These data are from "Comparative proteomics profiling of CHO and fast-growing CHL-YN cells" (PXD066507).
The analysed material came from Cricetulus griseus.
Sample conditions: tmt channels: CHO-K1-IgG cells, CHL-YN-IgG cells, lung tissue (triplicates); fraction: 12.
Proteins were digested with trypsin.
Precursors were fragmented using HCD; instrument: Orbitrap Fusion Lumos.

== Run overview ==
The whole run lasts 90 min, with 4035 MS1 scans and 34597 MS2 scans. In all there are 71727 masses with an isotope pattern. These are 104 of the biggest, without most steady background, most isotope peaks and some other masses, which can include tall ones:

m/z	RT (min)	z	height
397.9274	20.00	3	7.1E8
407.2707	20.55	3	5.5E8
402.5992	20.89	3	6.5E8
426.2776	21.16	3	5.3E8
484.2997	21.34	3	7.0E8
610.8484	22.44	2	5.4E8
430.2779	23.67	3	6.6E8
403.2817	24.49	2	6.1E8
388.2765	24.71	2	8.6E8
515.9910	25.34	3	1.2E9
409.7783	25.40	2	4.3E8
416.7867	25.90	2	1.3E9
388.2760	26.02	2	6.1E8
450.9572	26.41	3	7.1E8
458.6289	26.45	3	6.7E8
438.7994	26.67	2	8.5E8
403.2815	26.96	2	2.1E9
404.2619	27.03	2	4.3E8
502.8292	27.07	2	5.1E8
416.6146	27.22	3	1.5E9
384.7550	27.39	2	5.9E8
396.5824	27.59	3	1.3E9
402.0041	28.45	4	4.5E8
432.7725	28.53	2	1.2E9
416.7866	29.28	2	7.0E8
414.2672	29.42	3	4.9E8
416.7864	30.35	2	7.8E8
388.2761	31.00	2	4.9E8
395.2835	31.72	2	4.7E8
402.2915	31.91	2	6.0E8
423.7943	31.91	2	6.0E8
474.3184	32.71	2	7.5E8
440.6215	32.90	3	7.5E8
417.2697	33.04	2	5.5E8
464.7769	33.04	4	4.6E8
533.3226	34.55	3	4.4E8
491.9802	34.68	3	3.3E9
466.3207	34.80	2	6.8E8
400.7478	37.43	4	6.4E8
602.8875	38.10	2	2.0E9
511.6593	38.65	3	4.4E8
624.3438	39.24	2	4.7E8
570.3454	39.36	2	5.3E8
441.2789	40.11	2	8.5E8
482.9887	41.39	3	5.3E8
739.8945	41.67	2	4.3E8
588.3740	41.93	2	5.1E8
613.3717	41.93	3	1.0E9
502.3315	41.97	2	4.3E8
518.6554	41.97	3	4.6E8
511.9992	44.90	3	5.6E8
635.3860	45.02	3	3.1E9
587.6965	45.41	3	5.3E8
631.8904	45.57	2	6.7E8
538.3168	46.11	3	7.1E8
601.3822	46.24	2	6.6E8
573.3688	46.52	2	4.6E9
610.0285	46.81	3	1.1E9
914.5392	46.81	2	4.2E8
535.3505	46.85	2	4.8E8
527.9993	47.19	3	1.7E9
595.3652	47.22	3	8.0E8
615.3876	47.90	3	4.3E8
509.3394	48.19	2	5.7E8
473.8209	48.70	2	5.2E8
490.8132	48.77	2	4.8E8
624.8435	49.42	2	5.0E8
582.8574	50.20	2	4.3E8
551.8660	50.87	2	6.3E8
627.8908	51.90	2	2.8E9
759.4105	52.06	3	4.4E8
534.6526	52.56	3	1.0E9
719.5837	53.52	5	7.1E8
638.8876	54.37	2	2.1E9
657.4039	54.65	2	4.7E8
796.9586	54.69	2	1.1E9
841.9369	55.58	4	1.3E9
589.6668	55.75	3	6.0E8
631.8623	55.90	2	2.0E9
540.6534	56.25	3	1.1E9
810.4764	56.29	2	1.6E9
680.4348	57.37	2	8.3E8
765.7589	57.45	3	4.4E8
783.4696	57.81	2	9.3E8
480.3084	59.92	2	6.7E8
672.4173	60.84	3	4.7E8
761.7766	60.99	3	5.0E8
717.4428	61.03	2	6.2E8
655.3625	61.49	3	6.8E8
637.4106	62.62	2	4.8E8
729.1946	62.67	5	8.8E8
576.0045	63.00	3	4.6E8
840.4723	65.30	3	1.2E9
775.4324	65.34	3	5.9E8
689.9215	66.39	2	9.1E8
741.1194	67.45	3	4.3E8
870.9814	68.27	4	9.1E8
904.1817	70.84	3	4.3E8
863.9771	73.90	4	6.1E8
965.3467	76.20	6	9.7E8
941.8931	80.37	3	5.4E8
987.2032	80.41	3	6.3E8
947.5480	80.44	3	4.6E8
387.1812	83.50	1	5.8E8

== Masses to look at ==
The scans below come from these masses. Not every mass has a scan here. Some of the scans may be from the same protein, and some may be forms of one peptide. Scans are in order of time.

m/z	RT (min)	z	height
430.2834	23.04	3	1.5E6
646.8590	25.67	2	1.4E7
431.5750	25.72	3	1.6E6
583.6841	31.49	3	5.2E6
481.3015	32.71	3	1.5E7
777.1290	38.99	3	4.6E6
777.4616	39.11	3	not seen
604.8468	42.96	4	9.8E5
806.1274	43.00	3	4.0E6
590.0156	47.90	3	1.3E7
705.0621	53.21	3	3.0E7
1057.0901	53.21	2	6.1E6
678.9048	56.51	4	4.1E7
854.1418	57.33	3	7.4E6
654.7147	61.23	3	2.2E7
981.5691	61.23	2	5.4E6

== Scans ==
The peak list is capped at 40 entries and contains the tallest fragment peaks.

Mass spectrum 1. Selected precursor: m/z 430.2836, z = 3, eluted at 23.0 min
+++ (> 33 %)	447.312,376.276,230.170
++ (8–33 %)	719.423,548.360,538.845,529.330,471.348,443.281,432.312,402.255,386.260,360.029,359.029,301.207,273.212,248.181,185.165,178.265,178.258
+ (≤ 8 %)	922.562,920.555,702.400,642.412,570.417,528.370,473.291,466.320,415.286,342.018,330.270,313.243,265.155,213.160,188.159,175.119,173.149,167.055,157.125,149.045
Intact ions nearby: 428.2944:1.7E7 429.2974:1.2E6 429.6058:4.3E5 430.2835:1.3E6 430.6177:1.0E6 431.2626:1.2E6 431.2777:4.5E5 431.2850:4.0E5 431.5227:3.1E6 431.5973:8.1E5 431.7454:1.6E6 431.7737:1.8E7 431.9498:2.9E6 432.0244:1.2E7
Interpreted peaks: 376.276 (y(1)+), 447.312 (y(2)+), 548.360 (y(3)+), 719.423 (y(5)+), 538.845 (y(6)++), 213.160 (b(2)+), 570.417 (b(3)+), 702.400 (y(5)-NH3+), 185.165 (a(2)+), 528.370 (internal LK(+229.16)G), 529.330 (internal K(+229.16)GN), 642.412 (internal LK(+229.16)GN), 230.170 (intact tag)
Suggested sequence: VLK(+229.16)GNTAK(+229.16)
Est. probability: 99%

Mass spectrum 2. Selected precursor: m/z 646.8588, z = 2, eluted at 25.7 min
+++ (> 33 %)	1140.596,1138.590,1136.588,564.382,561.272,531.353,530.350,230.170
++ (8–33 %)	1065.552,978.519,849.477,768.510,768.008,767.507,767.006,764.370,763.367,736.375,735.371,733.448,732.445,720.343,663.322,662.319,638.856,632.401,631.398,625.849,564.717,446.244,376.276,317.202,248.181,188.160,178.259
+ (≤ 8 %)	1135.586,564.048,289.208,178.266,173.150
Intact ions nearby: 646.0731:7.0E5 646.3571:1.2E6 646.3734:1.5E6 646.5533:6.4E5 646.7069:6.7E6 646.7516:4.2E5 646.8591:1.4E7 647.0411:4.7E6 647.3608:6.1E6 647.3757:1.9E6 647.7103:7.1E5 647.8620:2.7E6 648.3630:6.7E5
Interpreted peaks: 376.276 (y(1)+), 530.350 (y(3)+), 631.398 (y(4)+), 732.445 (y(5)+), 317.202 (b(1)+), 446.244 (b(2)+), 561.272 (b(3)+), 662.319 (b(4)+), 763.367 (b(5)+), 289.208 (a(1)+), 735.371 (a(5)+), 230.170 (intact tag)
Suggested sequence: (+229.16)-SEDTTPGK(+229.16)
Est. probability: 99%

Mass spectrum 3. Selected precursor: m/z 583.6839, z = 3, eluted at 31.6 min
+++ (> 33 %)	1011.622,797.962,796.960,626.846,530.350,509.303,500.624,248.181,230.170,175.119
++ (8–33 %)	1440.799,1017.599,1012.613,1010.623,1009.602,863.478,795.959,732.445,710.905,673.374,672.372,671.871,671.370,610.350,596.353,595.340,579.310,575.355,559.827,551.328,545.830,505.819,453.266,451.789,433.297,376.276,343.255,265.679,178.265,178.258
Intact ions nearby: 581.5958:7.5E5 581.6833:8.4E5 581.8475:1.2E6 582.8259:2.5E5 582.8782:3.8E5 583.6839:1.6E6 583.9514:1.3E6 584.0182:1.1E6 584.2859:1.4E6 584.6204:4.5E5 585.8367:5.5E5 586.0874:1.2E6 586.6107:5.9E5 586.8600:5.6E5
Relative to scan 2, the neutral mass is about 456.33 Da heavier. The peaks in common include that scan's y(1)+, y(3)+ and y(5)+. Moved by the same mass: that scan's b(3)+ to 1017.599 (b(5)+ here).
Interpreted peaks: 376.276 (y(1)+), 433.297 (y(2)+), 530.350 (y(3)+), 265.679 (y(3)++), 732.445 (y(5)+), 710.905 (y(9)++), 451.789 (b(4)++), 1017.599 (b(5)+), 509.303 (b(5)++), 559.827 (b(6)++), 610.350 (b(7)++), 230.170 (intact tag)
Suggested sequence: (+229.16)-VK(+229.16)SEDTTPGK(+229.16)
Est. probability: 99%

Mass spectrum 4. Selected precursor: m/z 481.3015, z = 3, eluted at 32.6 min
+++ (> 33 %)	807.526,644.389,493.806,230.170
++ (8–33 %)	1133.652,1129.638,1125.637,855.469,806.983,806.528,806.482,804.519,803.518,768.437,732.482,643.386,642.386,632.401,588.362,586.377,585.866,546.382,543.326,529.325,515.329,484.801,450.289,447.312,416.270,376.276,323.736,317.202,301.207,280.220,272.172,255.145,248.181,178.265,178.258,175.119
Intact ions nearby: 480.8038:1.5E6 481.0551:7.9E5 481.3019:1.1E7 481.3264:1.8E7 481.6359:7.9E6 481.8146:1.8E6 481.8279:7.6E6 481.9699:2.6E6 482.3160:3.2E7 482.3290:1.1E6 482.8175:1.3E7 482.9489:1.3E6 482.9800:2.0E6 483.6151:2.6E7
Interpreted peaks: 175.119 (y(1)+), 272.172 (y(2)+), 543.326 (y(5)+), 768.437 (y(7)+), 855.469 (y(8)+), 450.289 (b(4)++), 493.806 (b(5)++), 529.325 (b(6)++), 585.866 (b(7)++), 255.145 (y(2)-NH3+), 484.801 (b(5)-H2O++), 230.170 (intact tag)
Suggested sequence: (+229.16)-K(+229.16)SPQSALPR
Est. probability: 99%

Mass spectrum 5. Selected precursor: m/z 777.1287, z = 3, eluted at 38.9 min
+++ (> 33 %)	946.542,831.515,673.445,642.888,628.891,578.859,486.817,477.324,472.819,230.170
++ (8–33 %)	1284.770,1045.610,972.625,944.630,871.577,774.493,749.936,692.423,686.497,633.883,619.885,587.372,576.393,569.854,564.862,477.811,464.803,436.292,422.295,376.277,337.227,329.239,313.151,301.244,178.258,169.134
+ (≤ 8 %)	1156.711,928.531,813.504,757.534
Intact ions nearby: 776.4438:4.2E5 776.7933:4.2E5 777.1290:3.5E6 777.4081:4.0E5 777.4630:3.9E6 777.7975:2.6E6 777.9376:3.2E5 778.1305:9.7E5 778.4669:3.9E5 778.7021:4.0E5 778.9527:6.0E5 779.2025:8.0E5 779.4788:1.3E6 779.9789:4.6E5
Interpreted peaks: 376.277 (y(1)+), 477.324 (y(2)+), 576.393 (y(3)+), 673.445 (y(4)+), 337.227 (y(4)++), 774.493 (y(5)+), 831.515 (y(6)+), 946.542 (y(7)+), 1045.610 (y(8)+), 329.239 (b(1)+), 686.497 (b(2)+), 757.534 (b(3)+), 871.577 (b(4)+), 436.292 (b(4)++), 972.625 (b(5)+), 486.817 (b(5)++), 1156.711 (b(7)+), 578.859 (b(7)++), 1284.770 (b(8)+), 642.888 (b(8)++), 692.423 (b(9)++), 749.936 (b(10)++), 813.504 (y(6)-H2O+), 928.531 (y(7)-H2O+), 477.811 (b(5)-H2O++), 569.854 (b(7)-H2O++), 633.883 (b(8)-H2O++), 301.244 (a(1)+), 944.630 (a(5)+), 313.151 (internal NTP), 230.170 (intact tag)
Suggested sequence: (+229.16)-VK(+229.16)ANTPSQVN(+0.98)GTPVTK(+229.16)
Est. probability: 99%

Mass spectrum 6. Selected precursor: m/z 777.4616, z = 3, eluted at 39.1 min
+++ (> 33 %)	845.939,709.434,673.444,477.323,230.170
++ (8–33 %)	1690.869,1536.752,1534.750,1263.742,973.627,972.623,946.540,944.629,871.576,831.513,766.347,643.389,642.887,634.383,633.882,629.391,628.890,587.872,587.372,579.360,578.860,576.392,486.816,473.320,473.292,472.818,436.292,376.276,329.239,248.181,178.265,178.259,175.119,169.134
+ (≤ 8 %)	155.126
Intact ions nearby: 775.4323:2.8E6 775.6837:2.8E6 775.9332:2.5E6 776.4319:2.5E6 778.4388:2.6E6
Interpreted peaks: 376.276 (y(1)+), 477.323 (y(2)+), 576.392 (y(3)+), 673.444 (y(4)+), 831.513 (y(6)+), 946.540 (y(7)+), 329.239 (b(1)+), 871.576 (b(4)+), 436.292 (b(4)++), 972.623 (b(5)+), 486.816 (b(5)++), 578.860 (b(7)++), 642.887 (b(8)++), 633.882 (b(8)-H2O++), 944.629 (a(5)+), 230.170 (intact tag), 579.360 (b(7)++ isotope), 634.383 (b(8)-H2O++ isotope), 643.389 (b(8)++ isotope), 973.627 (b(5)+ isotope)
Suggested sequence: (+229.16)-VK(+229.16)ANTPSQVN(+0.98)GTPVTK(+229.16) at M+1
Est. probability: 90%

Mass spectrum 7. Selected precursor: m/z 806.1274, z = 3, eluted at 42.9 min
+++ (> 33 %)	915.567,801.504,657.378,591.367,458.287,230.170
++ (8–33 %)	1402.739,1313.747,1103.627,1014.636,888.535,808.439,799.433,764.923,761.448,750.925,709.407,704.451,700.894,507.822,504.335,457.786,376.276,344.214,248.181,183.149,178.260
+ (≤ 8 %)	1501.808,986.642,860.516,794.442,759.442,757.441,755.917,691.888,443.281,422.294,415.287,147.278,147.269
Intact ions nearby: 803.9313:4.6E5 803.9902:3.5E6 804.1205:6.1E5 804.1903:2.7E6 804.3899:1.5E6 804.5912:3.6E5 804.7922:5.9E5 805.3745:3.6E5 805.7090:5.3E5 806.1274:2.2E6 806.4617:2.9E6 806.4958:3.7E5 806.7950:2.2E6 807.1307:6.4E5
Interpreted peaks: 376.276 (y(1)+), 504.335 (y(2)+), 591.367 (y(3)+), 704.451 (y(4)+), 801.504 (y(5)+), 888.535 (y(6)+), 1103.627 (y(8)+), 1402.739 (y(11)+), 1501.808 (y(12)+), 344.214 (b(1)+), 443.281 (b(2)+), 915.567 (b(4)+), 458.287 (b(4)++), 1014.636 (b(5)+), 507.822 (b(5)++), 1313.747 (b(8)+), 657.378 (b(8)++), 700.894 (b(9)++), 764.923 (b(10)++), 808.439 (b(11)++), 691.888 (b(9)-H2O++), 755.917 (b(10)-H2O++), 799.433 (b(11)-H2O++), 415.287 (a(2)+), 986.642 (a(5)+), 230.170 (intact tag)
Suggested sequence: (+229.16)-NVK(+229.16)DVPSDSQSPISQK(+229.16)
Est. probability: 99%

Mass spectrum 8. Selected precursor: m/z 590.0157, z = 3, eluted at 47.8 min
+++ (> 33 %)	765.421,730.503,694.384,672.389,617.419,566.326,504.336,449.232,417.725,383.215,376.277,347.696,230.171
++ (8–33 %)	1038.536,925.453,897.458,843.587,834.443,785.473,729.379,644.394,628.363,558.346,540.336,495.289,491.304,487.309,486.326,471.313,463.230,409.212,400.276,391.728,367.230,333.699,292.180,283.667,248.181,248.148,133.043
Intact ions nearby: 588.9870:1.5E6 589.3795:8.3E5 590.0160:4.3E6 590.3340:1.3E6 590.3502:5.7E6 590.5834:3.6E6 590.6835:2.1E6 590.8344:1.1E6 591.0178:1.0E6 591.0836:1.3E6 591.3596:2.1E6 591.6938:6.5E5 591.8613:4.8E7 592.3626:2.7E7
Interpreted peaks: 376.277 (y(1)+), 504.336 (y(2)+), 617.419 (y(3)+), 730.503 (y(4)+), 843.587 (y(5)+), 367.230 (b(1)+), 495.289 (b(2)+), 248.148 (b(2)++), 566.326 (b(3)+), 283.667 (b(3)++), 694.384 (b(4)+), 347.696 (b(4)++), 765.421 (b(5)+), 383.215 (b(5)++), 925.453 (b(6)+), 463.230 (b(6)++), 1038.536 (b(7)+), 486.326 (y(2)-H2O+), 487.309 (y(2)-NH3+), 897.458 (a(6)+), 133.043 (imm C(cam)), 230.171 (intact tag)
Suggested sequence: (+229.16)-HQAQAC(+57.02)LLLQK(+229.16)
Est. probability: 99%
Another precursor seems to contribute: (+229.16)-VAASNIVQMK(+229.16)DDHDK(+229.16)/4 at m/z 590.33, with 400.276 (b(2)+), 471.313 (b(3)+), 491.304 (y(2)+), 558.346 (b(4)+), 628.363 (y(3)+), 672.389 (b(5)+), 785.473 (b(6)+)

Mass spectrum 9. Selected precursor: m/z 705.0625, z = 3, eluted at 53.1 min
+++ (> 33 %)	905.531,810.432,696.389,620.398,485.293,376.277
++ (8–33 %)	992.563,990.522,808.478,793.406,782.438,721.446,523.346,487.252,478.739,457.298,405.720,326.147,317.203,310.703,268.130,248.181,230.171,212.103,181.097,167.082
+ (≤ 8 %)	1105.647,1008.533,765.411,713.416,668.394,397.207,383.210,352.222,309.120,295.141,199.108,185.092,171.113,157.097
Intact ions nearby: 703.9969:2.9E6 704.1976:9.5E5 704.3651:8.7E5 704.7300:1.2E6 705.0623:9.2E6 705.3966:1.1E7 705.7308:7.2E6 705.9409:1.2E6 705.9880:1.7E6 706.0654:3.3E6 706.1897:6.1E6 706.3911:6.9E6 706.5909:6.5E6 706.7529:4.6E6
Interpreted peaks: 376.277 (y(1)+), 523.346 (y(2)+), 620.398 (y(3)+), 310.703 (y(3)++), 721.446 (y(4)+), 808.478 (y(5)+), 905.531 (y(6)+), 992.563 (y(7)+), 1105.647 (y(8)+), 317.203 (b(1)+), 485.293 (b(3)+), 696.389 (b(5)+), 810.432 (b(6)+), 1008.533 (b(8)+), 352.222 (y(4)-H2O++), 793.406 (b(6)-NH3+), 990.522 (b(8)-H2O+), 457.298 (a(3)+), 668.394 (a(5)+), 782.438 (a(6)+), 157.097 (internal SP-CO), 167.082 (internal SP-H2O), 171.113 (internal PT-CO), 181.097 (internal PT-H2O), 185.092 (internal SP), 199.108 (internal PT), 212.103 (internal PN), 326.147 (internal PNN), 230.171 (intact tag)
Suggested sequence: (+229.16)-SPAPNNPTLSPSTPFK(+229.16)
Est. probability: 99%

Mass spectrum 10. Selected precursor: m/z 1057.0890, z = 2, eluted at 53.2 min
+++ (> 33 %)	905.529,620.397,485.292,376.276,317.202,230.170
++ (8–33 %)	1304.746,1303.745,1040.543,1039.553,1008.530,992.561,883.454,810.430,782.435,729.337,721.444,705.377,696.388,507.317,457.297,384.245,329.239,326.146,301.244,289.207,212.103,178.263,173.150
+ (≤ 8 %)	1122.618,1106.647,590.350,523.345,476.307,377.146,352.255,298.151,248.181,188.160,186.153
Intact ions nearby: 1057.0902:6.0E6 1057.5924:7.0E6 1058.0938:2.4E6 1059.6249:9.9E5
The same neutral mass as scan 9, in a different charge state and at about the same time. Recurring here: that scan's b(6)+, b(8)+, y(1)+, y(2)+, y(3)+, y(4)+, y(6)+ and y(7)+.
Interpreted peaks: 376.276 (y(1)+), 523.345 (y(2)+), 620.397 (y(3)+), 721.444 (y(4)+), 905.529 (y(6)+), 992.561 (y(7)+), 1303.745 (y(10)+), 317.202 (b(1)+), 485.292 (b(3)+), 696.388 (b(5)+), 810.430 (b(6)+), 1008.530 (b(8)+), 289.207 (a(1)+), 457.297 (a(3)+), 782.435 (a(6)+), 212.103 (internal PN), 326.146 (internal PNN), 230.170 (intact tag)
Suggested sequence: (+229.16)-SPAPNNPTLSPSTPFK(+229.16)
Est. probability: 99%

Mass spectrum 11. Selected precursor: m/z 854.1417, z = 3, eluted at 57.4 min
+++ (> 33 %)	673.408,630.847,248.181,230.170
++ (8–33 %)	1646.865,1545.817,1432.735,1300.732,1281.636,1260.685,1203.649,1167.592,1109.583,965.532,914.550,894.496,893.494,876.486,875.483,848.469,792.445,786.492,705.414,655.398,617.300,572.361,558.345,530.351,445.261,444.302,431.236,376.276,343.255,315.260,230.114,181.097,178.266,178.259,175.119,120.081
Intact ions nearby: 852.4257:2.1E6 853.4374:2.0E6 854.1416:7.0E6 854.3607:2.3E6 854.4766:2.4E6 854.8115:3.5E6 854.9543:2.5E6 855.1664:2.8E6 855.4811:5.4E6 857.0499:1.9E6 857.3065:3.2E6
Interpreted peaks: 175.119 (y(1)+), 431.236 (y(3)+), 617.300 (y(5)+), 1260.685 (y(9)+), 630.847 (y(9)++), 1432.735 (y(11)+), 1545.817 (y(12)+), 1646.865 (y(13)+), 1109.583 (y(18)++), 343.255 (b(1)+), 444.302 (b(2)+), 572.361 (b(3)+), 673.408 (b(4)+), 786.492 (b(5)+), 914.550 (b(6)+), 1300.732 (b(10)+), 655.398 (b(4)-H2O+), 315.260 (a(1)+), 848.469 (precursor-NH3+++), 230.114 (internal TQ), 230.170 (intact tag)
Suggested sequence: (+229.16)-LTQTLQTLGDAQSK(+229.16)GEQQR
Est. probability: 99%

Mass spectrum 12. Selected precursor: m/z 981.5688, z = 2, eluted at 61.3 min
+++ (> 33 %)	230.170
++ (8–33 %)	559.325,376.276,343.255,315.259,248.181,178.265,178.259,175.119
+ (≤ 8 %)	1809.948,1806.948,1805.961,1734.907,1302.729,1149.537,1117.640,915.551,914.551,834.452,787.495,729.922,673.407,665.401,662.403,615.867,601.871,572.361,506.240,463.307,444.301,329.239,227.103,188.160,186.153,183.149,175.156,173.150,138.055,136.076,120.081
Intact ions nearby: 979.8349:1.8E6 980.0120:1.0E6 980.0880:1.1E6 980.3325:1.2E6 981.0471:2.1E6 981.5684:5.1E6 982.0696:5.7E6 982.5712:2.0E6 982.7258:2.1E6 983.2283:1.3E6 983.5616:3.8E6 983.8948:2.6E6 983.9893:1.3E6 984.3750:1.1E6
Compared with scan 11, the neutral mass is about 598.28 Da lighter. The peaks in common include scan 11's b(1)+, b(2)+, b(3)+, b(4)+ and b(6)+. Shifted by that mass: scan 11's y(9)+ to 662.403 (y(4)+ here), y(11)+ to 834.452 (y(6)+ here).
Interpreted peaks: 376.276 (y(1)+), 463.307 (y(2)+), 662.403 (y(4)+), 834.452 (y(6)+), 343.255 (b(1)+), 444.301 (b(2)+), 572.361 (b(3)+), 673.407 (b(4)+), 914.551 (b(6)+), 315.259 (a(1)+), 230.170 (intact tag)
Suggested sequence: (+229.16)-LTQTLQTLGDAQSK(+229.16)
Est. probability: 99%

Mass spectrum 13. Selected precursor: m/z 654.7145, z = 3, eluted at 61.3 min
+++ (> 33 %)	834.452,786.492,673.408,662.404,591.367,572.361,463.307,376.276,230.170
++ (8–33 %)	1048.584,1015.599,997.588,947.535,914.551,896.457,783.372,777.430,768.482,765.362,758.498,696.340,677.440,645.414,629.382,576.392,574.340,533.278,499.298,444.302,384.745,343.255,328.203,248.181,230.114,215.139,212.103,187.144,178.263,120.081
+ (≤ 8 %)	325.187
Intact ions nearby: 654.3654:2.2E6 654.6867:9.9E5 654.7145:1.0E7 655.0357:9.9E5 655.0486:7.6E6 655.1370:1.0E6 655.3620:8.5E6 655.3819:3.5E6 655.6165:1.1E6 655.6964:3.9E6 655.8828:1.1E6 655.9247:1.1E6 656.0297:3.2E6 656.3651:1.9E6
Same neutral mass as scan 12, in a different charge state and at about the same time. Shared peaks include that scan's b(2)+, b(3)+, b(4)+, b(6)+, y(1)+, y(2)+, y(4)+ and y(6)+.
Interpreted peaks: 376.276 (y(1)+), 463.307 (y(2)+), 591.367 (y(3)+), 662.404 (y(4)+), 777.430 (y(5)+), 834.452 (y(6)+), 947.535 (y(7)+), 1048.584 (y(8)+), 343.255 (b(1)+), 444.302 (b(2)+), 572.361 (b(3)+), 673.408 (b(4)+), 786.492 (b(5)+), 914.551 (b(6)+), 1015.599 (b(7)+), 574.340 (y(3)-NH3+), 768.482 (b(5)-H2O+), 997.588 (b(7)-H2O+), 645.414 (a(4)+), 758.498 (a(5)+), 187.144 (internal TL-CO), 212.103 (internal TQ-H2O), 215.139 (internal TL), 230.114 (internal TQ), 230.170 (intact tag)
Suggested sequence: (+229.16)-LTQTLQTLGDAQSK(+229.16)
Est. probability: 99%

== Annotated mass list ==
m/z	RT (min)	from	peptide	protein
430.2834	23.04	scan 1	VLK(+229.16)GNTAK(+229.16)	Mybbp1a
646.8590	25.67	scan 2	(+229.16)-SEDTTPGK(+229.16)	Mybbp1a
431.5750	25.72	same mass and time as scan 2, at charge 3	(+229.16)-SEDTTPGK(+229.16)	Mybbp1a
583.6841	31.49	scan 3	(+229.16)-VK(+229.16)SEDTTPGK(+229.16)	Mybbp1a
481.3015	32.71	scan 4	(+229.16)-K(+229.16)SPQSALPR	Mybbp1a
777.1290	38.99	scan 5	(+229.16)-VK(+229.16)ANTPSQVN(+0.98)GTPVTK(+229.16)	Mybbp1a
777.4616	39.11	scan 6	(+229.16)-VK(+229.16)ANTPSQVN(+0.98)GTPVTK(+229.16) at M+1	Mybbp1a
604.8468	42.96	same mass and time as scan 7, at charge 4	(+229.16)-NVK(+229.16)DVPSDSQSPISQK(+229.16)	Mybbp1a
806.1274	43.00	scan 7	(+229.16)-NVK(+229.16)DVPSDSQSPISQK(+229.16)	Mybbp1a
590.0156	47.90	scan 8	(+229.16)-HQAQAC(+57.02)LLLQK(+229.16)	Mybbp1a
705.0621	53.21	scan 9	(+229.16)-SPAPNNPTLSPSTPFK(+229.16)	Mybbp1a
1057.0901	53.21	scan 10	(+229.16)-SPAPNNPTLSPSTPFK(+229.16)	Mybbp1a
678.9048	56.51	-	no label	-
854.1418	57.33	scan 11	(+229.16)-LTQTLQTLGDAQSK(+229.16)GEQQR	Mybbp1a
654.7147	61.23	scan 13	(+229.16)-LTQTLQTLGDAQSK(+229.16)	Mybbp1a
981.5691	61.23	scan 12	(+229.16)-LTQTLQTLGDAQSK(+229.16)	Mybbp1a

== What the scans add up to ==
- Scans 1, 2, 3, 4, 5, 6, 7, 8, 9, 10, 11, 12 and 13: 10 peptides of Myb-binding protein 1A isoform X3 (Mybbp1a, A0A9J7GDD4). These scans cover residues 934-941, 1028-1038, 1065-1083, 1159-1174, 1190-1199, 1233-1264 and 1307-1315 of its 1347 residues.